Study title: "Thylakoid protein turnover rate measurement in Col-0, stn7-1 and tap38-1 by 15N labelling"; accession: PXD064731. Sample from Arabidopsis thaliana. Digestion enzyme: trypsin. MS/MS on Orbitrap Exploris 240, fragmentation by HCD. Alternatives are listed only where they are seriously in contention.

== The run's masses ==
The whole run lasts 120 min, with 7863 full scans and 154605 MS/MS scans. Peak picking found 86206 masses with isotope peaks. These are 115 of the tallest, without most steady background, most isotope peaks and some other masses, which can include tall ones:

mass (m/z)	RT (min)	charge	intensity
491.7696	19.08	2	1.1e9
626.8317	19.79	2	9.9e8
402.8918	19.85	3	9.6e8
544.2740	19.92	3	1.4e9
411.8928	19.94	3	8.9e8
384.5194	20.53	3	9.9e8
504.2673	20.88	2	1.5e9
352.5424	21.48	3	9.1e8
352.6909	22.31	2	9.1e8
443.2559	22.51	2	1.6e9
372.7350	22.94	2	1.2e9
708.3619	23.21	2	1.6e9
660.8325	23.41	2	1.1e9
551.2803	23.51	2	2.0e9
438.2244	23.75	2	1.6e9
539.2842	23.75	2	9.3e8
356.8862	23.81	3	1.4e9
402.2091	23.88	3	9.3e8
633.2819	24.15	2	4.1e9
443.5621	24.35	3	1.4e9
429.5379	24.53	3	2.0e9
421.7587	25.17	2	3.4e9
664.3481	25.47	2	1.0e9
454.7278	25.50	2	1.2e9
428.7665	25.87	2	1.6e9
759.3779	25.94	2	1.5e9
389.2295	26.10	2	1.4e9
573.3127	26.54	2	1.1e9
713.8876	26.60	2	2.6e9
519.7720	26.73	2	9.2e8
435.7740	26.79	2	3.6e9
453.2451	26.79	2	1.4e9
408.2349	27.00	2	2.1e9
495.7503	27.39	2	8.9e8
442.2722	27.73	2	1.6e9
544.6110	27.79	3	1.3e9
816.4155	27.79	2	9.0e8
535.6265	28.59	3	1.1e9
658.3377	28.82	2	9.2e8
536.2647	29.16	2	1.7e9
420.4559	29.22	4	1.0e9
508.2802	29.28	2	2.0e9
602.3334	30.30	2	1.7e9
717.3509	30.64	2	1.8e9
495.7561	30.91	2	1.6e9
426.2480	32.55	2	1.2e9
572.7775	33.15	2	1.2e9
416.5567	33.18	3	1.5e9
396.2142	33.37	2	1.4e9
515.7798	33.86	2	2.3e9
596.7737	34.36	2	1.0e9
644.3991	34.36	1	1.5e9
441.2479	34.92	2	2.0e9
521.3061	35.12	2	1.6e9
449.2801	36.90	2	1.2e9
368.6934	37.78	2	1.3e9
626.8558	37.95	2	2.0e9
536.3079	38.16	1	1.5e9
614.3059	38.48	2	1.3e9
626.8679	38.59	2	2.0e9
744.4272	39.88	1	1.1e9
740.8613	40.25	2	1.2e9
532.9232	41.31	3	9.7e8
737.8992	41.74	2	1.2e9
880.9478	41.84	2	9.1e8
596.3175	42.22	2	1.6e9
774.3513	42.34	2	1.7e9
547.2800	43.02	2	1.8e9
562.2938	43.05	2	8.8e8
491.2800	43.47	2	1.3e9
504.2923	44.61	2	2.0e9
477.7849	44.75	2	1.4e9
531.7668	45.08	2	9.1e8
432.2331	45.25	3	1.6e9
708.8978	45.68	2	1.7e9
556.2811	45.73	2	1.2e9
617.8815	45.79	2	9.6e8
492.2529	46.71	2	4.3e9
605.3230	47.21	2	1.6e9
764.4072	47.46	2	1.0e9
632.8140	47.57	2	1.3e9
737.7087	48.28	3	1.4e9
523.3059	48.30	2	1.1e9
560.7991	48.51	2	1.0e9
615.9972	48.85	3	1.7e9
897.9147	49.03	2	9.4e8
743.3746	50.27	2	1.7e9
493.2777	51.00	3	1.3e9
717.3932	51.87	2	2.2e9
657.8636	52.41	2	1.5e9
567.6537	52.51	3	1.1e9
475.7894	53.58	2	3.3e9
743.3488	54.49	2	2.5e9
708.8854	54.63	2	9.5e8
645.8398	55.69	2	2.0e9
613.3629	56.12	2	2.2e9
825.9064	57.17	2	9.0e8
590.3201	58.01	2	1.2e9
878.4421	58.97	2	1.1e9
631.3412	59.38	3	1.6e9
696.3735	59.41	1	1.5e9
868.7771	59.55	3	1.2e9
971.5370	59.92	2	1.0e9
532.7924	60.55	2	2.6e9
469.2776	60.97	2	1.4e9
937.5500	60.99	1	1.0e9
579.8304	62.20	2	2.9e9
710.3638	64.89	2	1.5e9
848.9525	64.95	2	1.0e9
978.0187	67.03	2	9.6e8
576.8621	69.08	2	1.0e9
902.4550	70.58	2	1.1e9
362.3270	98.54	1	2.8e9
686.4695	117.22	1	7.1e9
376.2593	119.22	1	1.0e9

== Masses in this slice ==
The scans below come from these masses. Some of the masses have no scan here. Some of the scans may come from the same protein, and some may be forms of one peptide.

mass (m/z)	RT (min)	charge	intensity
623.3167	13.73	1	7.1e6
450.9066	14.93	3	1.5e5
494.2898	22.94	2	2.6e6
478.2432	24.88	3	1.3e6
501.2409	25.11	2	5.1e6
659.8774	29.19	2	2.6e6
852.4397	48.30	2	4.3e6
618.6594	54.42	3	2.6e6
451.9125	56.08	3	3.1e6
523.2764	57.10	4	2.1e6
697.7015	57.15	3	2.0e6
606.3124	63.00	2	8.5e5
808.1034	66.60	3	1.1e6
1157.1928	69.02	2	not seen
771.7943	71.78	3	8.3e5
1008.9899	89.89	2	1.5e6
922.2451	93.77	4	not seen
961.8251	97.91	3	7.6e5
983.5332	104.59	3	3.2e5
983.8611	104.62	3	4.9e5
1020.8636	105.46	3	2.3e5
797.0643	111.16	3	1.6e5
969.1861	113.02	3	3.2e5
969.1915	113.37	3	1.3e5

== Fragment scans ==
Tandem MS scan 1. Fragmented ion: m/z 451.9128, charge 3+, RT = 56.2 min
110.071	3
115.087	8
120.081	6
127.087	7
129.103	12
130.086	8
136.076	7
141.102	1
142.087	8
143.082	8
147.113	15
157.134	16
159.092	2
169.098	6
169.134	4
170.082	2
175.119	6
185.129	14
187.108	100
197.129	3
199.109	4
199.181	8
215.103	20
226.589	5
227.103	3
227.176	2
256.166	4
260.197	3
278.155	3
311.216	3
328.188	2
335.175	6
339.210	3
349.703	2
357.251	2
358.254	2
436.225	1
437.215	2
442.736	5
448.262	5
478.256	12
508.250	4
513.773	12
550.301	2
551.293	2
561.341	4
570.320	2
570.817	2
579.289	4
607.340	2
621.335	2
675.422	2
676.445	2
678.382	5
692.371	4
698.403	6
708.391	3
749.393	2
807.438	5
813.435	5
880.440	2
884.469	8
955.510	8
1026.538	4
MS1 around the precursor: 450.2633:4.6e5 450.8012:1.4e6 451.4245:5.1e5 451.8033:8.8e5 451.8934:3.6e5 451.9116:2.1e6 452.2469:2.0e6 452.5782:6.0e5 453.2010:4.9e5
Proposed peptide: DVLAAADHLIGMK 99%
From: DNA-directed RNA polymerase subunit beta (rpoB, P50546)
Fragment ions:
110.071	3	immonium H
115.087	8	int. AA-CO
120.081	6	n/a
127.087	7	n/a
129.103	12	y1-H2O
130.086	8	y1-NH3
136.076	7	n/a
141.102	1	n/a
142.087	8	n/a
143.082	8	int. AA
147.113	15	y1
157.134	16	int. LA-CO
159.092	2	n/a
169.098	6	n/a
169.134	4	n/a
170.082	2	n/a
175.119	6	n/a
185.129	14	int. LA
187.108	100	a2
197.129	3	n/a
199.109	4	n/a
199.181	8	int. LI-CO
215.103	20	b2
226.589	5	n/a
227.103	3	n/a
227.176	2	int. LI
256.166	4	int. LAA
260.197	3	n/a
278.155	3	y2
311.216	3	n/a
328.188	2	b3
335.175	6	y3
339.210	3	n/a
349.703	2	y6++
357.251	2	n/a
358.254	2	n/a
436.225	1	n/a
437.215	2	int. ADHL
442.736	5	y8++
448.262	5	y4
478.256	12	y9++
508.250	4	n/a
513.773	12	y10++
550.301	2	n/a
551.293	2	n/a
561.341	4	y5
570.320	2	y11++
570.817	2	n/a
579.289	4	n/a
607.340	2	n/a
621.335	2	n/a
675.422	2	n/a
676.445	2	n/a
678.382	5	n/a
692.371	4	n/a
698.403	6	y6
708.391	3	n/a
749.393	2	n/a
807.438	5	n/a
813.435	5	y7
880.440	2	n/a
884.469	8	y8
955.510	8	y9
1026.538	4	y10

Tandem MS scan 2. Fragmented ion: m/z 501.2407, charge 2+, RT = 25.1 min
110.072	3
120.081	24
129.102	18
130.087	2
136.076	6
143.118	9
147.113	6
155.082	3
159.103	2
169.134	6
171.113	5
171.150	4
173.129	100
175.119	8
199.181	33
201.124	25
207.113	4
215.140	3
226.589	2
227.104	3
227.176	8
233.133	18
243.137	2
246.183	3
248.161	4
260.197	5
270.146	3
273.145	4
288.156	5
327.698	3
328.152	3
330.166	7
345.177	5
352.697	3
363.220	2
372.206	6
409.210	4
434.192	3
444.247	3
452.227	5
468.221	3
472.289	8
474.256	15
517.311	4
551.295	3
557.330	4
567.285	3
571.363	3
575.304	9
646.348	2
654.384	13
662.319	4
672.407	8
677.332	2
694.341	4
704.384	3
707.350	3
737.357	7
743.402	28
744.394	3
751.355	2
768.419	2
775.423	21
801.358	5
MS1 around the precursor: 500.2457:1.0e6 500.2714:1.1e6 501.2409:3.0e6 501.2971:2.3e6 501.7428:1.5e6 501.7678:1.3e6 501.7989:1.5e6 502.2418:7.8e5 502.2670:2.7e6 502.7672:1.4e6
Proposed peptide: LSSM(ox)DFSAK 25%
From: Origin of replication complex subunit 3 (ORC3, Q6E7H0), if the peptide is right
Fragment ions:
110.072	3	n/a
120.081	24	immonium F
129.102	18	y1-H2O
130.087	2	y1-NH3
136.076	6	n/a
143.118	9	n/a
147.113	6	y1
155.082	3	n/a
159.103	2	n/a
169.134	6	n/a
171.113	5	n/a
171.150	4	n/a
173.129	100	a2
175.119	8	n/a
199.181	33	n/a
201.124	25	b2
207.113	4	n/a
215.140	3	n/a
226.589	2	n/a
227.104	3	n/a
227.176	8	n/a
233.133	18	n/a
243.137	2	n/a
246.183	3	n/a
248.161	4	n/a
260.197	5	n/a
270.146	3	b3-H2O
273.145	4	n/a
288.156	5	b3
327.698	3	n/a
328.152	3	n/a
330.166	7	n/a
345.177	5	n/a
352.697	3	n/a
363.220	2	n/a
372.206	6	n/a
409.210	4	n/a
434.192	3	n/a
444.247	3	n/a
452.227	5	n/a
468.221	3	n/a
472.289	8	n/a
474.256	15	n/a
517.311	4	n/a
551.295	3	n/a
557.330	4	n/a
567.285	3	y5
571.363	3	n/a
575.304	9	n/a
646.348	2	n/a
654.384	13	n/a
662.319	4	n/a
672.407	8	n/a
677.332	2	n/a
694.341	4	n/a
704.384	3	n/a
707.350	3	n/a
737.357	7	n/a
743.402	28	n/a
744.394	3	n/a
751.355	2	n/a
768.419	2	n/a
775.423	21	n/a
801.358	5	y7

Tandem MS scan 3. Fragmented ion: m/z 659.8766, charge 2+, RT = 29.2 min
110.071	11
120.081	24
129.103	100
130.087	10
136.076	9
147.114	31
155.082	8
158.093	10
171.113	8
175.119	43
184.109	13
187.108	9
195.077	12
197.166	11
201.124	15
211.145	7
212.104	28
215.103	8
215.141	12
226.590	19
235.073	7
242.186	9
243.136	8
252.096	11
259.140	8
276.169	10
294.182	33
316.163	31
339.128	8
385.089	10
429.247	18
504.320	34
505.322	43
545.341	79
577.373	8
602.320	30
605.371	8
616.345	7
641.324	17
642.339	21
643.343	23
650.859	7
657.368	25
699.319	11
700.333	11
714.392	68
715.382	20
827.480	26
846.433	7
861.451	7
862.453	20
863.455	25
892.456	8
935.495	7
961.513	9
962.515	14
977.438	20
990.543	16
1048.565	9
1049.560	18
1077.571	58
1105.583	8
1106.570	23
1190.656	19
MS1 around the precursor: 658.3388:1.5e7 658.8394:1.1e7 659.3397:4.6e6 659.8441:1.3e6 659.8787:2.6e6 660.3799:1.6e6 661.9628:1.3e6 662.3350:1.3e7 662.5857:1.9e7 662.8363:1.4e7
Proposed peptide: KLSYLGPGGLTGR 95%
From: DNA-directed RNA polymerase subunit beta (rpoB, P50546)
Fragment ions:
110.071	11	n/a
120.081	24	n/a
129.103	100	n/a
130.087	10	n/a
136.076	9	immonium Y
147.114	31	n/a
155.082	8	n/a
158.093	10	y1-NH3
171.113	8	n/a
175.119	43	y1
184.109	13	n/a
187.108	9	n/a
195.077	12	n/a
197.166	11	n/a
201.124	15	n/a
211.145	7	n/a
212.104	28	int. GPG
215.103	8	n/a
215.141	12	n/a
226.590	19	n/a
235.073	7	n/a
242.186	9	b2
243.136	8	n/a
252.096	11	n/a
259.140	8	n/a
276.169	10	n/a
294.182	33	n/a
316.163	31	y3-NH3
339.128	8	n/a
385.089	10	n/a
429.247	18	y4-NH3
504.320	34	n/a
505.322	43	n/a
545.341	79	n/a
577.373	8	a5
602.320	30	n/a
605.371	8	b5
616.345	7	n/a
641.324	17	n/a
642.339	21	n/a
643.343	23	n/a
650.859	7	n/a
657.368	25	y7
699.319	11	n/a
700.333	11	n/a
714.392	68	y8
715.382	20	n/a
827.480	26	y9
846.433	7	n/a
861.451	7	n/a
862.453	20	n/a
863.455	25	n/a
892.456	8	n/a
935.495	7	n/a
961.513	9	n/a
962.515	14	n/a
977.438	20	n/a
990.543	16	y10
1048.565	9	n/a
1049.560	18	n/a
1077.571	58	y11
1105.583	8	n/a
1106.570	23	n/a
1190.656	19	y12

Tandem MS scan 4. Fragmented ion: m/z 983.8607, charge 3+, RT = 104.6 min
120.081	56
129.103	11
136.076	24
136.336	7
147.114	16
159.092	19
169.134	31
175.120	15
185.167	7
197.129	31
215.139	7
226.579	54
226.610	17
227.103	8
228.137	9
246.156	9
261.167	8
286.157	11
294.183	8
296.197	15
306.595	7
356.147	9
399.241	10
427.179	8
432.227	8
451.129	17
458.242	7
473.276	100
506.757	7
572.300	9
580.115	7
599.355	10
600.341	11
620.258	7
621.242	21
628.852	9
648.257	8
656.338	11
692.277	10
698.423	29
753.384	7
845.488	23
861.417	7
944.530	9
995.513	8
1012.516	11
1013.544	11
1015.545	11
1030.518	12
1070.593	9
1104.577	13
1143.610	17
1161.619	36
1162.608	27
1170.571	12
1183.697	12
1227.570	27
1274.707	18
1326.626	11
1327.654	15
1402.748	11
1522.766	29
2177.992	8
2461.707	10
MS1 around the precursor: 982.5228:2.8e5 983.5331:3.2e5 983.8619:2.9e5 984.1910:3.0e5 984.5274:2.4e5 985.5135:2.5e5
Proposed peptide: VSENWISTILLVAPVVGTYSYAQYFK via the M+1 peak 90%
From: Cytochrome b-c1 complex subunit 8-2, mitochondrial (UCRQ-2, Q9FLB7)
Fragment ions:
120.081	56	immonium F
129.103	11	y1-H2O
136.076	24	immonium Y
136.336	7	n/a
147.114	16	y1
159.092	19	immonium W
169.134	31	n/a
175.120	15	n/a
185.167	7	n/a
197.129	31	n/a
215.139	7	n/a
226.579	54	n/a
226.610	17	n/a
227.103	8	n/a
228.137	9	n/a
246.156	9	n/a
261.167	8	n/a
286.157	11	n/a
294.183	8	y2
296.197	15	int. PVV
306.595	7	n/a
356.147	9	n/a
399.241	10	n/a
427.179	8	n/a
432.227	8	n/a
451.129	17	n/a
458.242	7	n/a
473.276	100	n/a
506.757	7	n/a
572.300	9	n/a
580.115	7	n/a
599.355	10	n/a
600.341	11	n/a
620.258	7	n/a
621.242	21	n/a
628.852	9	n/a
648.257	8	n/a
656.338	11	y5
692.277	10	n/a
698.423	29	n/a
753.384	7	n/a
845.488	23	n/a
861.417	7	n/a
944.530	9	n/a
995.513	8	n/a
1012.516	11	b9-H2O
1013.544	11	n/a
1015.545	11	n/a
1030.518	12	b9
1070.593	9	n/a
1104.577	13	n/a
1143.610	17	b10
1161.619	36	n/a
1162.608	27	n/a
1170.571	12	n/a
1183.697	12	n/a
1227.570	27	y10
1274.707	18	n/a
1326.626	11	y11
1327.654	15	n/a
1402.748	11	n/a
1522.766	29	y13
2177.992	8	n/a
2461.707	10	n/a

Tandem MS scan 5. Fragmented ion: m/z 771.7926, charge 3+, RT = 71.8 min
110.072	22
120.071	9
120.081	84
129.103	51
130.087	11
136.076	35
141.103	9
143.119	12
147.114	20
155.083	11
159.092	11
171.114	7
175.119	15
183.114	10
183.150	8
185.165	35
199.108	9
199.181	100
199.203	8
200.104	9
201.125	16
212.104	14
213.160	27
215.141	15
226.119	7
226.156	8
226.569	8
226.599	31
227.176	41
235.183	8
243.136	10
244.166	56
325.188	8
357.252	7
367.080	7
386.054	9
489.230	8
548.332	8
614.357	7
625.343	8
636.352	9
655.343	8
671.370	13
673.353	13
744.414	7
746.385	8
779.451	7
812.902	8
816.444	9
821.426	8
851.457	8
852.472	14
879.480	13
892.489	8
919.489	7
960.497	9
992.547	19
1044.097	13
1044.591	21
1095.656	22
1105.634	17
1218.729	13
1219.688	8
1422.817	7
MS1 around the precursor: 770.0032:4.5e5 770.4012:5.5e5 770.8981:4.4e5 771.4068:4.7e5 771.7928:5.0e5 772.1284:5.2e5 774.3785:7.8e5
Proposed peptide: LLSGVTIAHGGVLPN(deam)INSVLLPK 50%; LLSGVTIAHGGVLPNIN(deam)SVLLPK 35%
The fragments leave the site open.
From: Probable histone H2A.7 (At5g59870, Q9FJE8)
Fragment ions (top candidate):
110.072	22	immonium H
120.071	9	n/a
120.081	84	n/a
129.103	51	y1-H2O
130.087	11	y1-NH3
136.076	35	n/a
141.103	9	n/a
143.119	12	n/a
147.114	20	y1
155.083	11	n/a
159.092	11	n/a
171.114	7	n/a
175.119	15	n/a
183.114	10	n/a
183.150	8	n/a
185.165	35	n/a
199.108	9	n/a
199.181	100	a2
199.203	8	n/a
200.104	9	n/a
201.125	16	n/a
212.104	14	n/a
213.160	27	n/a
215.141	15	n/a
226.119	7	n/a
226.156	8	y2-H2O
226.569	8	n/a
226.599	31	n/a
227.176	41	b2
235.183	8	n/a
243.136	10	n/a
244.166	56	y2
325.188	8	n/a
357.252	7	y3
367.080	7	n/a
386.054	9	n/a
489.230	8	n/a
548.332	8	y10++
614.357	7	n/a
625.343	8	n/a
636.352	9	n/a
655.343	8	n/a
671.370	13	n/a
673.353	13	n/a
744.414	7	n/a
746.385	8	n/a
779.451	7	n/a
812.902	8	n/a
816.444	9	n/a
821.426	8	n/a
851.457	8	n/a
852.472	14	n/a
879.480	13	n/a
892.489	8	n/a
919.489	7	n/a
960.497	9	n/a
992.547	19	n/a
1044.097	13	y21++
1044.591	21	y21++ isotope
1095.656	22	y10
1105.634	17	b12
1218.729	13	b13
1219.688	8	n/a
1422.817	7	n/a

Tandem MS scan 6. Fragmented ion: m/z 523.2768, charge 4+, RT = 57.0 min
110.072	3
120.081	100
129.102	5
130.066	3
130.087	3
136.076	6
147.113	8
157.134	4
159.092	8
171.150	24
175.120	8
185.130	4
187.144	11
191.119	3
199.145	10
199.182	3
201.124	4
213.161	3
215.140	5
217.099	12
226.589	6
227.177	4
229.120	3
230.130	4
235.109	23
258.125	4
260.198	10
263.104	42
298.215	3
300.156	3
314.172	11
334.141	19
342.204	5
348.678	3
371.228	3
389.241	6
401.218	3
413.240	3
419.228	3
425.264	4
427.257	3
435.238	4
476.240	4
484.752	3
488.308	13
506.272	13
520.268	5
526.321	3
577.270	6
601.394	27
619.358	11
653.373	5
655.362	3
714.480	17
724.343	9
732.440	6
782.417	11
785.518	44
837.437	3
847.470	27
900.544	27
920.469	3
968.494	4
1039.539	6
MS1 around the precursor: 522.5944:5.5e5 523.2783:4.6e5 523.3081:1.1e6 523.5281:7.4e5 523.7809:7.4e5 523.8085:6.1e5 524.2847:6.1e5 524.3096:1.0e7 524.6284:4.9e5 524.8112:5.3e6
Proposed peptide: YRQEFLTIAWEEVHLR 99%
From: DNA-directed RNA polymerase subunit beta (rpoB, P50546)
Fragment ions:
110.072	3	immonium H
120.081	100	immonium F
129.102	5	n/a
130.066	3	n/a
130.087	3	n/a
136.076	6	immonium Y
147.113	8	n/a
157.134	4	n/a
159.092	8	immonium W
171.150	24	n/a
175.120	8	y1
185.130	4	n/a
187.144	11	n/a
191.119	3	n/a
199.145	10	n/a
199.182	3	n/a
201.124	4	n/a
213.161	3	n/a
215.140	5	n/a
217.099	12	n/a
226.589	6	n/a
227.177	4	n/a
229.120	3	n/a
230.130	4	n/a
235.109	23	n/a
258.125	4	n/a
260.198	10	n/a
263.104	42	n/a
298.215	3	n/a
300.156	3	n/a
314.172	11	n/a
334.141	19	n/a
342.204	5	n/a
348.678	3	n/a
371.228	3	n/a
389.241	6	n/a
401.218	3	n/a
413.240	3	n/a
419.228	3	n/a
425.264	4	y3
427.257	3	n/a
435.238	4	n/a
476.240	4	y7-NH3++
484.752	3	y7++
488.308	13	n/a
506.272	13	n/a
520.268	5	y8++
526.321	3	n/a
577.270	6	b4
601.394	27	n/a
619.358	11	n/a
653.373	5	y5
655.362	3	n/a
714.480	17	n/a
724.343	9	b5
732.440	6	n/a
782.417	11	y6
785.518	44	n/a
837.437	3	b6
847.470	27	n/a
900.544	27	n/a
920.469	3	b7-H2O
968.494	4	y7
1039.539	6	y8
Probable second peptide in the scan: VVDLLAPYR, 2+, precursor 523.31. Ions: 199.15 is b2; 314.17 is b3; 427.26 is b4; 435.24 is y3; 506.27 is y4; 619.36 is y5; 732.44 is y6; 847.47 is y7

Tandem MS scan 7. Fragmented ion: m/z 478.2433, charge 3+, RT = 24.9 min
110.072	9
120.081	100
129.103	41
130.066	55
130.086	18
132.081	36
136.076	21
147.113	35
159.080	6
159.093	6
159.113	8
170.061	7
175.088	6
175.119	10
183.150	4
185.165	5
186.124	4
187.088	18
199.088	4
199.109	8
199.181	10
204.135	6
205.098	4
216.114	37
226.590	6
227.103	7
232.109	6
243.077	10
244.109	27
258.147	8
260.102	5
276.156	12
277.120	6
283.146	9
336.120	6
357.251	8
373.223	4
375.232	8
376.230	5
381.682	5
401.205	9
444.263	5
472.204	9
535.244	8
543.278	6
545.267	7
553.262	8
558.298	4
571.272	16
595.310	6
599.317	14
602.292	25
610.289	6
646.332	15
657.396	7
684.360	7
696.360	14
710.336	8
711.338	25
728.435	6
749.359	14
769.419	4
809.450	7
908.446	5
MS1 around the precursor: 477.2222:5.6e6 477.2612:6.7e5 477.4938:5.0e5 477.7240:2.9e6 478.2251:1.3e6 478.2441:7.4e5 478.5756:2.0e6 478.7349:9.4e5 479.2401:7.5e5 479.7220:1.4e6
Proposed peptide: no confident match

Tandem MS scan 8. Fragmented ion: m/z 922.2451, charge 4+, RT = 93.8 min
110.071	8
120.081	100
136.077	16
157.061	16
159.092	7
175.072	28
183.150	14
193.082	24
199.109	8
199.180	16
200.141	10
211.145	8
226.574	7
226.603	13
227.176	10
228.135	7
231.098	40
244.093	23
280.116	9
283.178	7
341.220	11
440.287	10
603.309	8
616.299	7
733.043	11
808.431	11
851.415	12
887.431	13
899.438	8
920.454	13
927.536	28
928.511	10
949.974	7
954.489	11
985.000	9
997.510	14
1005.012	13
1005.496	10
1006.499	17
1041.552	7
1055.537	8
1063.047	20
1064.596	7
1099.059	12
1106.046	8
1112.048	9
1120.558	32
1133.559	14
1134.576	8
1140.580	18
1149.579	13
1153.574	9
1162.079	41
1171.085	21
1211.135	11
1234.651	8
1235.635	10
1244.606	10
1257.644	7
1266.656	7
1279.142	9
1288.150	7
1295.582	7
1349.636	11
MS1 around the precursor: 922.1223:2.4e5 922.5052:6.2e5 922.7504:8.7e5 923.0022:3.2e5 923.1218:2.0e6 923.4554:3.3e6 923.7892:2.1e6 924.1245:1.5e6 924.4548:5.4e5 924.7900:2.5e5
Proposed peptide: LIPTPQNLVTSTPLTTTYESFFGLHPLSQVLDR 90%
From: DNA-directed RNA polymerase subunit beta (rpoB, P50546)
Fragment ions:
110.071	8	immonium H
120.081	100	immonium F
136.077	16	immonium Y
157.061	16	n/a
159.092	7	n/a
175.072	28	n/a
183.150	14	n/a
193.082	24	n/a
199.109	8	n/a
199.180	16	a2
200.141	10	n/a
211.145	8	n/a
226.574	7	n/a
226.603	13	n/a
227.176	10	b2
228.135	7	n/a
231.098	40	n/a
244.093	23	n/a
280.116	9	n/a
283.178	7	n/a
341.220	11	int. QVL
440.287	10	n/a
603.309	8	n/a
616.299	7	n/a
733.043	11	n/a
808.431	11	y14++
851.415	12	n/a
887.431	13	n/a
899.438	8	n/a
920.454	13	n/a
927.536	28	y8
928.511	10	n/a
949.974	7	n/a
954.489	11	y16++
985.000	9	n/a
997.510	14	n/a
1005.012	13	y17++
1005.496	10	n/a
1006.499	17	n/a
1041.552	7	n/a
1055.537	8	y18++
1063.047	20	n/a
1064.596	7	y9
1099.059	12	n/a
1106.046	8	y19++
1112.048	9	n/a
1120.558	32	n/a
1133.559	14	n/a
1134.576	8	n/a
1140.580	18	n/a
1149.579	13	n/a
1153.574	9	y20-H2O++
1162.079	41	n/a
1171.085	21	n/a
1211.135	11	y21++
1234.651	8	n/a
1235.635	10	n/a
1244.606	10	n/a
1257.644	7	n/a
1266.656	7	n/a
1279.142	9	n/a
1288.150	7	n/a
1295.582	7	n/a
1349.636	11	n/a

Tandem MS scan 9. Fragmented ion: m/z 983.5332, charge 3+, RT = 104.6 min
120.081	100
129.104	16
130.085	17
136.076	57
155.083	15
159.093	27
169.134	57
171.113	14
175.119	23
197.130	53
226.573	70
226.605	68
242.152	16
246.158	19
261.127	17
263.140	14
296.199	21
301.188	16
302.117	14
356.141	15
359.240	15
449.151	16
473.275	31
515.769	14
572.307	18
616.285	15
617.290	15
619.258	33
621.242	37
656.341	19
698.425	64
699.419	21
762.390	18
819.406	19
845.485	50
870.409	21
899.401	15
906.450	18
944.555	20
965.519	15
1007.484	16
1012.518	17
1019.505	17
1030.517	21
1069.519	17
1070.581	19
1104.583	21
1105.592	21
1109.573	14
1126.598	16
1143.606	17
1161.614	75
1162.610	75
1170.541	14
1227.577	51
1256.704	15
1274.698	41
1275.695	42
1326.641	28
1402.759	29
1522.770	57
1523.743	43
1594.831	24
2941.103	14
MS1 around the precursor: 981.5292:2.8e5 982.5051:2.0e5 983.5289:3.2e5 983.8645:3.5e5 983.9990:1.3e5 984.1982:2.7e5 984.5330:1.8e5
Proposed peptide: VSENWISTILLVAPVVGTYSYAQYFK 90%
From: Cytochrome b-c1 complex subunit 8-2, mitochondrial (UCRQ-2, Q9FLB7)
Fragment ions:
120.081	100	immonium F
129.104	16	y1-H2O
130.085	17	y1-NH3
136.076	57	immonium Y
155.083	15	n/a
159.093	27	immonium W
169.134	57	n/a
171.113	14	n/a
175.119	23	n/a
197.130	53	n/a
226.573	70	n/a
226.605	68	n/a
242.152	16	n/a
246.158	19	n/a
261.127	17	n/a
263.140	14	n/a
296.199	21	int. PVV
301.188	16	n/a
302.117	14	n/a
356.141	15	n/a
359.240	15	n/a
449.151	16	n/a
473.275	31	n/a
515.769	14	n/a
572.307	18	n/a
616.285	15	n/a
617.290	15	n/a
619.258	33	n/a
621.242	37	n/a
656.341	19	y5
698.425	64	n/a
699.419	21	n/a
762.390	18	n/a
819.406	19	y6
845.485	50	n/a
870.409	21	n/a
899.401	15	n/a
906.450	18	y7
944.555	20	n/a
965.519	15	n/a
1007.484	16	n/a
1012.518	17	b9-H2O
1019.505	17	n/a
1030.517	21	b9
1069.519	17	y8
1070.581	19	n/a
1104.583	21	n/a
1105.592	21	n/a
1109.573	14	n/a
1126.598	16	b10-NH3
1143.606	17	b10
1161.614	75	n/a
1162.610	75	n/a
1170.541	14	y9
1227.577	51	y10
1256.704	15	b11
1274.698	41	n/a
1275.695	42	n/a
1326.641	28	y11
1402.759	29	n/a
1522.770	57	y13
1523.743	43	n/a
1594.831	24	n/a
2941.103	14	n/a

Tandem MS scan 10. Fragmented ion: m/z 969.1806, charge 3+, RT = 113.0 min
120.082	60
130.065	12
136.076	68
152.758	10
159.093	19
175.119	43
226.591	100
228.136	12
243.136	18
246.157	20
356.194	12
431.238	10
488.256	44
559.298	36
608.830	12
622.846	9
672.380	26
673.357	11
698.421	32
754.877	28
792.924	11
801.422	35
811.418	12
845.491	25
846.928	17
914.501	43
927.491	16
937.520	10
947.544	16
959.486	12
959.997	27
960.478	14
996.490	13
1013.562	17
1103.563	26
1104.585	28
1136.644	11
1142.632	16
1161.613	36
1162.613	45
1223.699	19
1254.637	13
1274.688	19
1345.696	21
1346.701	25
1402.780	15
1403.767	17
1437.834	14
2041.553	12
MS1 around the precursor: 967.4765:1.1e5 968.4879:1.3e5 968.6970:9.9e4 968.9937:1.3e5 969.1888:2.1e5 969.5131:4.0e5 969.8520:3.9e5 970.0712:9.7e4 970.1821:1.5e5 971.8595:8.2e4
Proposed peptide: LGGGAPVYM(ox)AAVLEYLAAEVLELAGNAAR 95%
From: Probable histone H2A.7 (At5g59870, Q9FJE8)
Fragment ions:
120.082	60	n/a
130.065	12	n/a
136.076	68	immonium Y
152.758	10	n/a
159.093	19	n/a
175.119	43	y1
226.591	100	n/a
228.136	12	b3
243.136	18	n/a
246.157	20	y2
356.194	12	b5
431.238	10	y4
488.256	44	y5
559.298	36	y6
608.830	12	n/a
622.846	9	n/a
672.380	26	y7
673.357	11	n/a
698.421	32	n/a
754.877	28	n/a
792.924	11	n/a
801.422	35	y8
811.418	12	n/a
845.491	25	n/a
846.928	17	n/a
914.501	43	y9
927.491	16	n/a
937.520	10	n/a
947.544	16	n/a
959.486	12	n/a
959.997	27	n/a
960.478	14	n/a
996.490	13	n/a
1013.562	17	y10
1103.563	26	b12
1104.585	28	n/a
1136.644	11	n/a
1142.632	16	y11
1161.613	36	n/a
1162.613	45	n/a
1223.699	19	n/a
1254.637	13	n/a
1274.688	19	n/a
1345.696	21	b14
1346.701	25	b14 isotope
1402.780	15	n/a
1403.767	17	n/a
1437.834	14	n/a
2041.553	12	n/a

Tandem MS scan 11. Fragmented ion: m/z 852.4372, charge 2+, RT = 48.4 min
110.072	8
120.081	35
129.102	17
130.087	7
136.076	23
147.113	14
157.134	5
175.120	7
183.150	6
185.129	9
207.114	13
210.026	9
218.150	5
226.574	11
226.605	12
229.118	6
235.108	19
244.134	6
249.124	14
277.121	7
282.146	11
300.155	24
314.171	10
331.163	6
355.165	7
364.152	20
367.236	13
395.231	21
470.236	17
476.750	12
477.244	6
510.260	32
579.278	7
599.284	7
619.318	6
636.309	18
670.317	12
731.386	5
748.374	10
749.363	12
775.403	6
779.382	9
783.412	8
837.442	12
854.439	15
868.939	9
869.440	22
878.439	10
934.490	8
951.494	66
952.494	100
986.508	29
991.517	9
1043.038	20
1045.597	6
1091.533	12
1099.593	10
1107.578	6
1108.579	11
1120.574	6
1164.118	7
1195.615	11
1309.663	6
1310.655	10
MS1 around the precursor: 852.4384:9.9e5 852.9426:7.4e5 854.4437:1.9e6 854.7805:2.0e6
Proposed peptide: (pyro)-QVALDSGVPAIAEHEGK 99%
From: DNA-directed RNA polymerase subunit beta (rpoB, P50546)
Fragment ions:
110.072	8	immonium H
120.081	35	n/a
129.102	17	y1-H2O
130.087	7	y1-NH3
136.076	23	n/a
147.113	14	y1
157.134	5	n/a
175.120	7	n/a
183.150	6	n/a
185.129	9	n/a
207.114	13	n/a
210.026	9	n/a
218.150	5	n/a
226.574	11	n/a
226.605	12	n/a
229.118	6	n/a
235.108	19	n/a
244.134	6	n/a
249.124	14	n/a
277.121	7	n/a
282.146	11	b3
300.155	24	int. ALD
314.171	10	int. IAE
331.163	6	n/a
355.165	7	n/a
364.152	20	n/a
367.236	13	a4
395.231	21	b4
470.236	17	y4
476.750	12	n/a
477.244	6	n/a
510.260	32	b5
579.278	7	b6-H2O
599.284	7	y5
619.318	6	int. PAIAEH
636.309	18	b7-H2O
670.317	12	y6
731.386	5	n/a
748.374	10	n/a
749.363	12	n/a
775.403	6	n/a
779.382	9	b16++
783.412	8	y7
837.442	12	n/a
854.439	15	y8
868.939	9	n/a
869.440	22	n/a
878.439	10	n/a
934.490	8	n/a
951.494	66	y9
952.494	100	n/a
986.508	29	n/a
991.517	9	n/a
1043.038	20	n/a
1045.597	6	n/a
1091.533	12	n/a
1099.593	10	n/a
1107.578	6	y11
1108.579	11	n/a
1120.574	6	n/a
1164.118	7	n/a
1195.615	11	n/a
1309.663	6	y13
1310.655	10	n/a

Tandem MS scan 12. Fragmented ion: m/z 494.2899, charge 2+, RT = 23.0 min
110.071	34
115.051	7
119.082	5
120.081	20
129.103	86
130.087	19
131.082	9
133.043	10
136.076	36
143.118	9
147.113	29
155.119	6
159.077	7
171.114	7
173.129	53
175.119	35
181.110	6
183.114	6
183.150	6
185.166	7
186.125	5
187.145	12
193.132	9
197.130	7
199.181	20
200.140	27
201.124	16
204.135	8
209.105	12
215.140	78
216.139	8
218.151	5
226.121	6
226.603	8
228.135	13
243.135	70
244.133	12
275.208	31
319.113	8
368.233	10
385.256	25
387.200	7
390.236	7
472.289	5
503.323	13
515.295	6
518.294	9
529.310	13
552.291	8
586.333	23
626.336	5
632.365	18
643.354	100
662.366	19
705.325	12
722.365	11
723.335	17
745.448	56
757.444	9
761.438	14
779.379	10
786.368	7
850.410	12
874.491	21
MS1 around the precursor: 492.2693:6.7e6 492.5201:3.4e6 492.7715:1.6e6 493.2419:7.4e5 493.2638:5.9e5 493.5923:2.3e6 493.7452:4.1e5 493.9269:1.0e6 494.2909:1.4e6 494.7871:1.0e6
Proposed peptide: LELEIDKK 99%
From: DNA-directed RNA polymerase subunit beta (rpoB, P50546)
Fragment ions:
110.071	34	n/a
115.051	7	n/a
119.082	5	n/a
120.081	20	n/a
129.103	86	y1-H2O
130.087	19	y1-NH3
131.082	9	n/a
133.043	10	n/a
136.076	36	n/a
143.118	9	n/a
147.113	29	y1
155.119	6	n/a
159.077	7	n/a
171.114	7	n/a
173.129	53	n/a
175.119	35	n/a
181.110	6	n/a
183.114	6	n/a
183.150	6	n/a
185.166	7	n/a
186.125	5	n/a
187.145	12	n/a
193.132	9	n/a
197.130	7	n/a
199.181	20	n/a
200.140	27	n/a
201.124	16	n/a
204.135	8	n/a
209.105	12	n/a
215.140	78	a2
216.139	8	n/a
218.151	5	n/a
226.121	6	n/a
226.603	8	n/a
228.135	13	n/a
243.135	70	b2
244.133	12	n/a
275.208	31	y2
319.113	8	n/a
368.233	10	n/a
385.256	25	n/a
387.200	7	n/a
390.236	7	y3
472.289	5	n/a
503.323	13	y4
515.295	6	n/a
518.294	9	n/a
529.310	13	n/a
552.291	8	n/a
586.333	23	n/a
626.336	5	n/a
632.365	18	y5
643.354	100	n/a
662.366	19	n/a
705.325	12	n/a
722.365	11	n/a
723.335	17	n/a
745.448	56	y6
757.444	9	n/a
761.438	14	n/a
779.379	10	n/a
786.368	7	n/a
850.410	12	n/a
874.491	21	y7

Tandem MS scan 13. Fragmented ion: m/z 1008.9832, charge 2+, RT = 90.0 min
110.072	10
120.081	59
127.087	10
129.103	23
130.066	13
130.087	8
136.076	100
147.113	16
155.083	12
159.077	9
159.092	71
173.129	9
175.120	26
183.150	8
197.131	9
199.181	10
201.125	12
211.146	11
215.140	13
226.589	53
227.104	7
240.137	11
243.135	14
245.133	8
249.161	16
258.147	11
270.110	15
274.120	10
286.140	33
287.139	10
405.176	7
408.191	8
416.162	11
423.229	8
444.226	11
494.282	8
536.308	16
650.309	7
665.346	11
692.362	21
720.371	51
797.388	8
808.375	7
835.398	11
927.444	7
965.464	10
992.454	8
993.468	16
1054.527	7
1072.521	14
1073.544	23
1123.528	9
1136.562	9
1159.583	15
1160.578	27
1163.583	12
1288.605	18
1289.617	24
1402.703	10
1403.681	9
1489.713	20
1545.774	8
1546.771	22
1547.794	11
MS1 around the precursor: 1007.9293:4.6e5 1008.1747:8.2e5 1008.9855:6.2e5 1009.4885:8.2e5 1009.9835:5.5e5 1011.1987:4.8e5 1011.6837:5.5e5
Proposed peptide: IGDWGSLESPFYELFEK 99%
From: DNA-directed RNA polymerase subunit beta (rpoB, P50546)
Fragment ions:
110.072	10	n/a
120.081	59	immonium F
127.087	10	n/a
129.103	23	y1-H2O
130.066	13	n/a
130.087	8	y1-NH3
136.076	100	immonium Y
147.113	16	y1
155.083	12	n/a
159.077	9	n/a
159.092	71	immonium W
173.129	9	n/a
175.120	26	n/a
183.150	8	n/a
197.131	9	n/a
199.181	10	n/a
201.125	12	n/a
211.146	11	n/a
215.140	13	n/a
226.589	53	n/a
227.104	7	n/a
240.137	11	n/a
243.135	14	n/a
245.133	8	n/a
249.161	16	n/a
258.147	11	a3
270.110	15	n/a
274.120	10	n/a
286.140	33	b3
287.139	10	n/a
405.176	7	n/a
408.191	8	int. PFY
416.162	11	n/a
423.229	8	y3
444.226	11	int. WGSL
494.282	8	n/a
536.308	16	y4
650.309	7	n/a
665.346	11	y5
692.362	21	n/a
720.371	51	n/a
797.388	8	int. PFYELF
808.375	7	n/a
835.398	11	n/a
927.444	7	n/a
965.464	10	n/a
992.454	8	n/a
993.468	16	n/a
1054.527	7	y8-H2O
1072.521	14	y8
1073.544	23	n/a
1123.528	9	n/a
1136.562	9	n/a
1159.583	15	y9
1160.578	27	n/a
1163.583	12	n/a
1288.605	18	y10
1289.617	24	y10 isotope
1402.703	10	n/a
1403.681	9	n/a
1489.713	20	n/a
1545.774	8	y13
1546.771	22	n/a
1547.794	11	n/a

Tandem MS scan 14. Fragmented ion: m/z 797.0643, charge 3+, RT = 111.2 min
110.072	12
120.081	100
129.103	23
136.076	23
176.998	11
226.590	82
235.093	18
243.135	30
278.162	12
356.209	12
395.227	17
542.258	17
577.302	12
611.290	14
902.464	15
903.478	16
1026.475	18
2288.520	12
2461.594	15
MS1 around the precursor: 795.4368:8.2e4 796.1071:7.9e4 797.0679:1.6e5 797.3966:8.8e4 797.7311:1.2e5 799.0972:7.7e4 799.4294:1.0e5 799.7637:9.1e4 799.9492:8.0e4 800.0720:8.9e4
Proposed peptide: unassigned

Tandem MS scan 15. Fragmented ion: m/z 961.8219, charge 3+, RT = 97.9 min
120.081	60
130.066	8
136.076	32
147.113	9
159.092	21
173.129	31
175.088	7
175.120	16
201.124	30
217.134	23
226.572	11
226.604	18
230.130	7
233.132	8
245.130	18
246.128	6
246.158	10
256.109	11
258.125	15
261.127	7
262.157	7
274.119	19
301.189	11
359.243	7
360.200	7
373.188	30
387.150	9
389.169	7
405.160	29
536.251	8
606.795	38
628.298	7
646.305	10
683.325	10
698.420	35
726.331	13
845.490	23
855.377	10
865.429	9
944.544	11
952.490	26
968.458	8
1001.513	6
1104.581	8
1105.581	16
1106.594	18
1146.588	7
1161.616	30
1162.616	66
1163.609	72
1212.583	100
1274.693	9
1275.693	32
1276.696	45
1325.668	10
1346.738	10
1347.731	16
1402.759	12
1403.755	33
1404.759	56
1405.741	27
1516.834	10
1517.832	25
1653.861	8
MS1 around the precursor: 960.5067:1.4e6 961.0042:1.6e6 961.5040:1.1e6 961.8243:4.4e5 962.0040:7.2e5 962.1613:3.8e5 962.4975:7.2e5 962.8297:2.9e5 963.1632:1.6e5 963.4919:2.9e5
Proposed peptide: SIFPFQYFSIGASLIPFIEHNDANR 90%
From: DNA-directed RNA polymerase subunit beta (rpoB, P50546)
Fragment ions:
120.081	60	immonium F
130.066	8	n/a
136.076	32	immonium Y
147.113	9	n/a
159.092	21	n/a
173.129	31	a2
175.088	7	n/a
175.120	16	y1
201.124	30	b2
217.134	23	n/a
226.572	11	n/a
226.604	18	n/a
230.130	7	n/a
233.132	8	n/a
245.130	18	n/a
246.128	6	n/a
246.158	10	n/a
256.109	11	n/a
258.125	15	n/a
261.127	7	n/a
262.157	7	n/a
274.119	19	n/a
301.189	11	n/a
359.243	7	n/a
360.200	7	y3
373.188	30	int. PFQ
387.150	9	n/a
389.169	7	n/a
405.160	29	n/a
536.251	8	int. PFQY
606.795	38	y10++
628.298	7	n/a
646.305	10	n/a
683.325	10	int. PFQYF
698.420	35	n/a
726.331	13	y6
845.490	23	n/a
855.377	10	y7
865.429	9	b7-H2O
944.544	11	n/a
952.490	26	n/a
968.458	8	y8
1001.513	6	n/a
1104.581	8	n/a
1105.581	16	n/a
1106.594	18	n/a
1146.588	7	y20++
1161.616	30	n/a
1162.616	66	n/a
1163.609	72	n/a
1212.583	100	y10
1274.693	9	n/a
1275.693	32	n/a
1276.696	45	n/a
1325.668	10	y11
1346.738	10	n/a
1347.731	16	n/a
1402.759	12	n/a
1403.755	33	n/a
1404.759	56	n/a
1405.741	27	n/a
1516.834	10	n/a
1517.832	25	n/a
1653.861	8	y15

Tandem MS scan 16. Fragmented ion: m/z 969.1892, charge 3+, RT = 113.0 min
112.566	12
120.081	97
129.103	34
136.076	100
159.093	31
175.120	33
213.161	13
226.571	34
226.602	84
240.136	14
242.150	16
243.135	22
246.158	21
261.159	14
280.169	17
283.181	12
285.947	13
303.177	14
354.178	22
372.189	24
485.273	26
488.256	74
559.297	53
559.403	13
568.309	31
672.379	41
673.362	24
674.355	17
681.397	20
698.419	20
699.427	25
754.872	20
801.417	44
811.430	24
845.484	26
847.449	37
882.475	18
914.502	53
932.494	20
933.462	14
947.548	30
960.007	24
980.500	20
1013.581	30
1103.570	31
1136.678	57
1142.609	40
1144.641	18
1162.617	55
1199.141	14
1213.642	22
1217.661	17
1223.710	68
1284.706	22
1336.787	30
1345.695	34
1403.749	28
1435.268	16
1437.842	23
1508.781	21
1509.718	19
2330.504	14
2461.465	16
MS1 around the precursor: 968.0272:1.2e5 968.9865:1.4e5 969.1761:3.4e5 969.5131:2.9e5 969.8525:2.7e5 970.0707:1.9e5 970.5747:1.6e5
Proposed peptide: no peptide assigned

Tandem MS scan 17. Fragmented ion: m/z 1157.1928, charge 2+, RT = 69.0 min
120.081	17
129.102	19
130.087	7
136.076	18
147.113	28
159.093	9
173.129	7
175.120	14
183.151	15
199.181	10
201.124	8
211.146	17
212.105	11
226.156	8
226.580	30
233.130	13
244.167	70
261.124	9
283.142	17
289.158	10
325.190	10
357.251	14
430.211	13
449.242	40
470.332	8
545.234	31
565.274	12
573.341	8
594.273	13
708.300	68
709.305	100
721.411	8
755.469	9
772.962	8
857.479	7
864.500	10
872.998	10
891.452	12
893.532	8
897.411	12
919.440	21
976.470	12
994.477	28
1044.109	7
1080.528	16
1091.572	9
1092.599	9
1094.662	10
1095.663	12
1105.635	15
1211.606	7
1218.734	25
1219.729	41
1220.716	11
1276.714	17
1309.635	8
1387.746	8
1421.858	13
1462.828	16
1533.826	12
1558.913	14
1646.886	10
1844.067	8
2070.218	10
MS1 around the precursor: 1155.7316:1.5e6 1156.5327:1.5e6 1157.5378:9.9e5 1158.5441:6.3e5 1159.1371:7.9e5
Proposed peptide: LLSGVTIAHGGVLPN(deam)INSVLLPK 65%; LLSGVTIAHGGVLPNIN(deam)SVLLPK 25%
The fragments leave the site open.
From: Probable histone H2A.7 (At5g59870, Q9FJE8)
Fragment ions (top candidate):
120.081	17	n/a
129.102	19	y1-H2O
130.087	7	y1-NH3
136.076	18	n/a
147.113	28	y1
159.093	9	n/a
173.129	7	n/a
175.120	14	n/a
183.151	15	n/a
199.181	10	a2
201.124	8	n/a
211.146	17	n/a
212.105	11	n/a
226.156	8	y2-H2O
226.580	30	n/a
233.130	13	n/a
244.167	70	y2
261.124	9	n/a
283.142	17	n/a
289.158	10	n/a
325.190	10	n/a
357.251	14	y3
430.211	13	n/a
449.242	40	n/a
470.332	8	y4
545.234	31	n/a
565.274	12	n/a
573.341	8	n/a
594.273	13	n/a
708.300	68	n/a
709.305	100	n/a
721.411	8	n/a
755.469	9	b8
772.962	8	n/a
857.479	7	n/a
864.500	10	n/a
872.998	10	b18++
891.452	12	n/a
893.532	8	n/a
897.411	12	n/a
919.440	21	n/a
976.470	12	n/a
994.477	28	n/a
1044.109	7	y21++
1080.528	16	n/a
1091.572	9	n/a
1092.599	9	n/a
1094.662	10	n/a
1095.663	12	y10
1105.635	15	b12
1211.606	7	n/a
1218.734	25	b13
1219.729	41	n/a
1220.716	11	n/a
1276.714	17	n/a
1309.635	8	n/a
1387.746	8	n/a
1421.858	13	y14
1462.828	16	n/a
1533.826	12	n/a
1558.913	14	y15
1646.886	10	n/a
1844.067	8	y18
2070.218	10	b21

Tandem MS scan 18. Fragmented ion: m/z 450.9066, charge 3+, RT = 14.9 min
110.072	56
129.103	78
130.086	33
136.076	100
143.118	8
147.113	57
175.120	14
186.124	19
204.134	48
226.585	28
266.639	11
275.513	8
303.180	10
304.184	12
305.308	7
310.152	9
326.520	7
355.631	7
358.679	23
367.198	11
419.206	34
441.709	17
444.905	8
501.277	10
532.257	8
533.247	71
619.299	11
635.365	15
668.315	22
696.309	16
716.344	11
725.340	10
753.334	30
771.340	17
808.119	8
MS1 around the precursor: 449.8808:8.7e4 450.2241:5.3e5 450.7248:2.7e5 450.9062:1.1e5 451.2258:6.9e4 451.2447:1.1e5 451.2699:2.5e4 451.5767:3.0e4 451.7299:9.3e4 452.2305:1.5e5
Proposed peptide: IRDIHPSHYGR 90%
From: DNA-directed RNA polymerase subunit beta (rpoB, P50546)
Fragment ions:
110.072	56	immonium H
129.103	78	n/a
130.086	33	n/a
136.076	100	immonium Y
143.118	8	n/a
147.113	57	n/a
175.120	14	y1
186.124	19	n/a
204.134	48	n/a
226.585	28	n/a
266.639	11	y4++
275.513	8	n/a
303.180	10	n/a
304.184	12	n/a
305.308	7	n/a
310.152	9	y5++
326.520	7	n/a
355.631	7	n/a
358.679	23	y6++
367.198	11	n/a
419.206	34	n/a
441.709	17	n/a
444.905	8	precursor-H2O+++
501.277	10	n/a
532.257	8	y4
533.247	71	n/a
619.299	11	y5
635.365	15	b5
668.315	22	n/a
696.309	16	n/a
716.344	11	y6
725.340	10	n/a
753.334	30	n/a
771.340	17	n/a
808.119	8	n/a

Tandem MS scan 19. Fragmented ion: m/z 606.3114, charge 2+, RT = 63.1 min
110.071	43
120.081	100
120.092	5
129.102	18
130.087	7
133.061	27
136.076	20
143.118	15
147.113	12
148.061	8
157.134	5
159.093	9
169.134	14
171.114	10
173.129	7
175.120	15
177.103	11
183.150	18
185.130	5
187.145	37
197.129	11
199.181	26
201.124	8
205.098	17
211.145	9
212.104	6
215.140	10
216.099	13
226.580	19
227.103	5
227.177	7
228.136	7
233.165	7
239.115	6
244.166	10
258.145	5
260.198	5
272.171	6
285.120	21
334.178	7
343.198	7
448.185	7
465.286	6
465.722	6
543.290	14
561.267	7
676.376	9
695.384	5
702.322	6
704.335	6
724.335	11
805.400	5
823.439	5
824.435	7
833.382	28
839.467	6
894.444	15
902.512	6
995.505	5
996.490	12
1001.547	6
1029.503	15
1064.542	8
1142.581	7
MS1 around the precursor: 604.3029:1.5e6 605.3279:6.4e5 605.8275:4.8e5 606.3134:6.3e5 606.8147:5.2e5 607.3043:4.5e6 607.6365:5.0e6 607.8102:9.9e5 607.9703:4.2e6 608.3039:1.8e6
Proposed peptide: FGLGLYLYHE 99%
From: DNA repair RAD52-like protein 2, chloroplastic (RAD52-2, Q9FIJ4)
Fragment ions:
110.071	43	immonium H
120.081	100	immonium F
120.092	5	n/a
129.102	18	n/a
130.087	7	n/a
133.061	27	n/a
136.076	20	immonium Y
143.118	15	n/a
147.113	12	n/a
148.061	8	y1
157.134	5	n/a
159.093	9	n/a
169.134	14	n/a
171.114	10	n/a
173.129	7	n/a
175.120	15	n/a
177.103	11	a2
183.150	18	n/a
185.130	5	n/a
187.145	37	n/a
197.129	11	n/a
199.181	26	n/a
201.124	8	n/a
205.098	17	b2
211.145	9	n/a
212.104	6	n/a
215.140	10	n/a
216.099	13	n/a
226.580	19	n/a
227.103	5	n/a
227.177	7	n/a
228.136	7	int. GLG
233.165	7	n/a
239.115	6	n/a
244.166	10	n/a
258.145	5	n/a
260.198	5	n/a
272.171	6	n/a
285.120	21	y2
334.178	7	int. GLY
343.198	7	n/a
448.185	7	y3
465.286	6	n/a
465.722	6	n/a
543.290	14	n/a
561.267	7	y4
676.376	9	n/a
695.384	5	n/a
702.322	6	n/a
704.335	6	n/a
724.335	11	y5
805.400	5	n/a
823.439	5	n/a
824.435	7	n/a
833.382	28	n/a
839.467	6	n/a
894.444	15	y7
902.512	6	n/a
995.505	5	n/a
996.490	12	n/a
1001.547	6	n/a
1029.503	15	n/a
1064.542	8	n/a
1142.581	7	n/a

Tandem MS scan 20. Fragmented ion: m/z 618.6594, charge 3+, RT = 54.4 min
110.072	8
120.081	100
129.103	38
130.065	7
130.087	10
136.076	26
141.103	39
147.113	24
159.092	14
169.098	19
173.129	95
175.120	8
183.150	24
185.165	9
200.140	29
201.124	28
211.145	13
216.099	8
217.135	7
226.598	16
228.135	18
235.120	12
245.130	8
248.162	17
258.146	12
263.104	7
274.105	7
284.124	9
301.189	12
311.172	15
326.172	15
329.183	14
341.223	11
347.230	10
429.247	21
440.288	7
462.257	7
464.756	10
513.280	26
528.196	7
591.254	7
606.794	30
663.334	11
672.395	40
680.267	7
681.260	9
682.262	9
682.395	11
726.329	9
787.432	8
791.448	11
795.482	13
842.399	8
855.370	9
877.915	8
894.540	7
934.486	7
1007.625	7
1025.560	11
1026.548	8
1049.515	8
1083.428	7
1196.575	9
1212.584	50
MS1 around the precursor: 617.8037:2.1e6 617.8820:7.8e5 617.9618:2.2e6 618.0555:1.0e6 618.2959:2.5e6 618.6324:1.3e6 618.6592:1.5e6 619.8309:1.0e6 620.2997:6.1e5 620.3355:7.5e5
Relative to scan 15, this peptide measures about 1029.49 Da lighter. Shared peaks include scan 15's b2, y1, y6, y7, y10 and y10++.
Proposed peptide: SIGASLIPFIEHNDANR 99%
From: DNA-directed RNA polymerase subunit beta (rpoB, P50546)
Fragment ions:
110.072	8	immonium H
120.081	100	immonium F
129.103	38	n/a
130.065	7	n/a
130.087	10	n/a
136.076	26	n/a
141.103	39	n/a
147.113	24	n/a
159.092	14	n/a
169.098	19	n/a
173.129	95	a2
175.120	8	y1
183.150	24	n/a
185.165	9	n/a
200.140	29	n/a
201.124	28	b2
211.145	13	n/a
216.099	8	int. GAS
217.135	7	n/a
226.598	16	n/a
228.135	18	n/a
235.120	12	n/a
245.130	8	n/a
248.162	17	n/a
258.146	12	b3
263.104	7	n/a
274.105	7	n/a
284.124	9	n/a
301.189	12	a4
311.172	15	b4-H2O
326.172	15	n/a
329.183	14	b4
341.223	11	n/a
347.230	10	n/a
429.247	21	n/a
440.288	7	n/a
462.257	7	n/a
464.756	10	n/a
513.280	26	n/a
528.196	7	n/a
591.254	7	n/a
606.794	30	y10++
663.334	11	y11++
672.395	40	n/a
680.267	7	n/a
681.260	9	n/a
682.262	9	n/a
682.395	11	n/a
726.329	9	y6
787.432	8	n/a
791.448	11	n/a
795.482	13	n/a
842.399	8	n/a
855.370	9	y7
877.915	8	n/a
894.540	7	n/a
934.486	7	n/a
1007.625	7	n/a
1025.560	11	n/a
1026.548	8	n/a
1049.515	8	n/a
1083.428	7	n/a
1196.575	9	n/a
1212.584	50	y10

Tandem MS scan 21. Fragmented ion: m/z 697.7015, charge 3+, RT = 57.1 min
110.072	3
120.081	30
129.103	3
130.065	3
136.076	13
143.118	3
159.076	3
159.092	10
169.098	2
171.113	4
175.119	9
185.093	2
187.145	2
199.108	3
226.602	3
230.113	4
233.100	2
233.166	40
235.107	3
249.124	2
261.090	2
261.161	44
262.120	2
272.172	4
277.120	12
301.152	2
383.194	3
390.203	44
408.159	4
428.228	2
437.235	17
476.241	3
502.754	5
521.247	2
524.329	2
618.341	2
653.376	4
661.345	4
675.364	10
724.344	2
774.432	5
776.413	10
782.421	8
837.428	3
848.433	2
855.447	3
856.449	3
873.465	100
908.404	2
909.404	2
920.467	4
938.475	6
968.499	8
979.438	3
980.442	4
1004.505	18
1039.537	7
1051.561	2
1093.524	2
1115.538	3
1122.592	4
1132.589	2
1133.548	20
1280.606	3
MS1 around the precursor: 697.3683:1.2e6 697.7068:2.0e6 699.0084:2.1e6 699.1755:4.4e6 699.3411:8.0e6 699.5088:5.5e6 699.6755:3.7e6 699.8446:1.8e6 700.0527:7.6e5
Proposed peptide: YRQEFLTIAWEEVHLR via the M+1 peak 99%
From: DNA-directed RNA polymerase subunit beta (rpoB, P50546)
Fragment ions:
110.072	3	immonium H
120.081	30	immonium F
129.103	3	n/a
130.065	3	n/a
136.076	13	immonium Y
143.118	3	n/a
159.076	3	n/a
159.092	10	immonium W
169.098	2	n/a
171.113	4	n/a
175.119	9	y1
185.093	2	n/a
187.145	2	n/a
199.108	3	n/a
226.602	3	n/a
230.113	4	n/a
233.100	2	n/a
233.166	40	n/a
235.107	3	n/a
249.124	2	n/a
261.090	2	n/a
261.161	44	n/a
262.120	2	n/a
272.172	4	n/a
277.120	12	n/a
301.152	2	n/a
383.194	3	n/a
390.203	44	int. EFL
408.159	4	n/a
428.228	2	n/a
437.235	17	n/a
476.241	3	y7-NH3++
502.754	5	n/a
521.247	2	n/a
524.329	2	y4
618.341	2	n/a
653.376	4	y5
661.345	4	n/a
675.364	10	y11-NH3++
724.344	2	b5
774.432	5	n/a
776.413	10	n/a
782.421	8	y6
837.428	3	b6
848.433	2	n/a
855.447	3	n/a
856.449	3	n/a
873.465	100	n/a
908.404	2	n/a
909.404	2	n/a
920.467	4	b7-H2O
938.475	6	b7
968.499	8	y7
979.438	3	n/a
980.442	4	n/a
1004.505	18	n/a
1039.537	7	y8
1051.561	2	b8
1093.524	2	n/a
1115.538	3	n/a
1122.592	4	b9
1132.589	2	n/a
1133.548	20	n/a
1280.606	3	n/a

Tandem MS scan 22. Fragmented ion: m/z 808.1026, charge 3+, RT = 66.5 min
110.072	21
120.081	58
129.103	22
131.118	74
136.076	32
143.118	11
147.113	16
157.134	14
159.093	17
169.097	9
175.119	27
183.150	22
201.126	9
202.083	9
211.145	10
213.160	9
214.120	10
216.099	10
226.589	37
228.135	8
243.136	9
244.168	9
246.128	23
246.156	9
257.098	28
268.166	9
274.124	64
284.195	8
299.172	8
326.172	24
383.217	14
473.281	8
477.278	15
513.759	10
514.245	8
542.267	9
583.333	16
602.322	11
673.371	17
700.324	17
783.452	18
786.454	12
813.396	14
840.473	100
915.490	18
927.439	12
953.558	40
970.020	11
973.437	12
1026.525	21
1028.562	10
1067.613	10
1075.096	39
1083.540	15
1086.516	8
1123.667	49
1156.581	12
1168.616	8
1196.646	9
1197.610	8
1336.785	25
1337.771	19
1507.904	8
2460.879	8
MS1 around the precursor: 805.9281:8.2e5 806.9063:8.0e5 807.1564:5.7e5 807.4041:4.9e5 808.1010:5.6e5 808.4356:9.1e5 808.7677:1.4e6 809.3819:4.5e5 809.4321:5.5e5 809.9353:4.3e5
Proposed peptide: IC(cam)PIDTSEGINVGLIGSLSIHAR 99%
From: DNA-directed RNA polymerase subunit beta (rpoB, P50546)
Fragment ions:
110.072	21	immonium H
120.081	58	n/a
129.103	22	n/a
131.118	74	n/a
136.076	32	n/a
143.118	11	n/a
147.113	16	n/a
157.134	14	n/a
159.093	17	n/a
169.097	9	n/a
175.119	27	y1
183.150	22	int. PI-CO
201.126	9	int. SL
202.083	9	n/a
211.145	10	int. PI
213.160	9	n/a
214.120	10	int. NV
216.099	10	n/a
226.589	37	n/a
228.135	8	int. IN
243.136	9	n/a
244.168	9	n/a
246.128	23	a2
246.156	9	y2
257.098	28	n/a
268.166	9	n/a
274.124	64	b2
284.195	8	n/a
299.172	8	n/a
326.172	24	int. PID
383.217	14	y3
473.281	8	n/a
477.278	15	y9++
513.759	10	n/a
514.245	8	n/a
542.267	9	n/a
583.333	16	y5
602.322	11	n/a
673.371	17	n/a
700.324	17	b6
783.452	18	y7
786.454	12	n/a
813.396	14	n/a
840.473	100	y8
915.490	18	n/a
927.439	12	n/a
953.558	40	y9
970.020	11	y19++
973.437	12	b9
1026.525	21	n/a
1028.562	10	n/a
1067.613	10	n/a
1075.096	39	y21++
1083.540	15	n/a
1086.516	8	b10
1123.667	49	y11
1156.581	12	n/a
1168.616	8	n/a
1196.646	9	n/a
1197.610	8	n/a
1336.785	25	y13
1337.771	19	n/a
1507.904	8	n/a
2460.879	8	n/a

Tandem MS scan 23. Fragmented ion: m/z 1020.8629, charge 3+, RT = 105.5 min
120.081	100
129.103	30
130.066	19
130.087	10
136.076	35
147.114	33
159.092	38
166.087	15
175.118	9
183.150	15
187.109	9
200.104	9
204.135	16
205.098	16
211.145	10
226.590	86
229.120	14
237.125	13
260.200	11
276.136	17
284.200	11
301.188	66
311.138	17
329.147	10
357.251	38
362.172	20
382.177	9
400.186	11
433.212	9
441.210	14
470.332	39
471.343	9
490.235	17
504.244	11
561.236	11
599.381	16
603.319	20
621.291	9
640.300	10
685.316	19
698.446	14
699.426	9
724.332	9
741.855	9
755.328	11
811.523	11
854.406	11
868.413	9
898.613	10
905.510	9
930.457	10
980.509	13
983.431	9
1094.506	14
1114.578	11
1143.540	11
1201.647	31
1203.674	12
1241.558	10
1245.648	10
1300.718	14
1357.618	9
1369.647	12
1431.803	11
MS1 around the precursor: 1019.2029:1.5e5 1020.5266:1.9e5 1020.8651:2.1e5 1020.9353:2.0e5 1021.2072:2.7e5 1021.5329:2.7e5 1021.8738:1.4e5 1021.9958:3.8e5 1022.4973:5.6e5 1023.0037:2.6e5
Proposed peptide: IEDIDHEIEFQLFVETYQLVEPLIK 98%
From: DNA-directed RNA polymerase subunit beta (rpoB, P50546)
Fragment ions:
120.081	100	immonium F
129.103	30	y1-H2O
130.066	19	n/a
130.087	10	y1-NH3
136.076	35	immonium Y
147.114	33	y1
159.092	38	n/a
166.087	15	n/a
175.118	9	n/a
183.150	15	n/a
187.109	9	n/a
200.104	9	n/a
204.135	16	n/a
205.098	16	n/a
211.145	10	n/a
226.590	86	n/a
229.120	14	n/a
237.125	13	n/a
260.200	11	y2
276.136	17	n/a
284.200	11	n/a
301.188	66	n/a
311.138	17	n/a
329.147	10	n/a
357.251	38	n/a
362.172	20	b6++
382.177	9	n/a
400.186	11	n/a
433.212	9	n/a
441.210	14	n/a
470.332	39	y4
471.343	9	n/a
490.235	17	n/a
504.244	11	n/a
561.236	11	n/a
599.381	16	y5
603.319	20	n/a
621.291	9	b10++
640.300	10	n/a
685.316	19	b11++
698.446	14	y6
699.426	9	n/a
724.332	9	n/a
741.855	9	b12++
755.328	11	n/a
811.523	11	y7
854.406	11	n/a
868.413	9	n/a
898.613	10	n/a
905.510	9	n/a
930.457	10	n/a
980.509	13	n/a
983.431	9	n/a
1094.506	14	b9
1114.578	11	n/a
1143.540	11	n/a
1201.647	31	n/a
1203.674	12	n/a
1241.558	10	b10
1245.648	10	n/a
1300.718	14	n/a
1357.618	9	n/a
1369.647	12	b11
1431.803	11	y12

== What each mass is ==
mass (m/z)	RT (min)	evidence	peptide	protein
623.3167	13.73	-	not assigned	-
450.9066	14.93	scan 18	IRDIHPSHYGR	rpoB
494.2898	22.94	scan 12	LELEIDKK	rpoB
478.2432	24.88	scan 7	not assigned	-
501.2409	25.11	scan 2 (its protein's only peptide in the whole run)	LSSM(ox)DFSAK (only a guess)	ORC3, if the peptide is right (rests on one peptide)
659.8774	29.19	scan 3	KLSYLGPGGLTGR	rpoB
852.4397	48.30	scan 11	(pyro)-QVALDSGVPAIAEHEGK	rpoB
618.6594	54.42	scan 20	SIGASLIPFIEHNDANR	rpoB
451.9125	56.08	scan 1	DVLAAADHLIGMK	rpoB
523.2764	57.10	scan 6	YRQEFLTIAWEEVHLR	rpoB
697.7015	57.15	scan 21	YRQEFLTIAWEEVHLR via the M+1 peak	rpoB
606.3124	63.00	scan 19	FGLGLYLYHE	RAD52-2
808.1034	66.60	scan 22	IC(cam)PIDTSEGINVGLIGSLSIHAR	rpoB
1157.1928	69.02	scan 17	LLSGVTIAHGGVLPN(deam)INSVLLPK (site uncertain)	At5g59870
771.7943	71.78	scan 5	LLSGVTIAHGGVLPN(deam)INSVLLPK (site uncertain)	At5g59870
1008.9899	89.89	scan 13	IGDWGSLESPFYELFEK	rpoB
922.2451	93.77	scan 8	LIPTPQNLVTSTPLTTTYESFFGLHPLSQVLDR	rpoB
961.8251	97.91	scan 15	SIFPFQYFSIGASLIPFIEHNDANR	rpoB
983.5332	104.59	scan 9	VSENWISTILLVAPVVGTYSYAQYFK	UCRQ-2
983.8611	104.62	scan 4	VSENWISTILLVAPVVGTYSYAQYFK via the M+1 peak	UCRQ-2
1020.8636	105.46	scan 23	IEDIDHEIEFQLFVETYQLVEPLIK	rpoB
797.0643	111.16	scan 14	not assigned	-
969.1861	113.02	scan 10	LGGGAPVYM(ox)AAVLEYLAAEVLELAGNAAR	At5g59870
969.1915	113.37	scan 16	not assigned	-

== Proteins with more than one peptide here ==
- Scans 1, 3, 6, 8, 11, 12, 13, 15, 18, 20, 21, 22 and 23: 12 peptides of DNA-directed RNA polymerase subunit beta (rpoB, P50546). These scans cover residues 41-65, 158-165, 285-297, 348-380, 392-404, 410-460, 503-543 and 572-588 of its 1072 residues.
- Scans 5, 10 and 17: 2 peptides of Probable histone H2A.7 (At5g59870, Q9FJE8). These scans cover residues 53-81 and 106-128 of its 150 residues.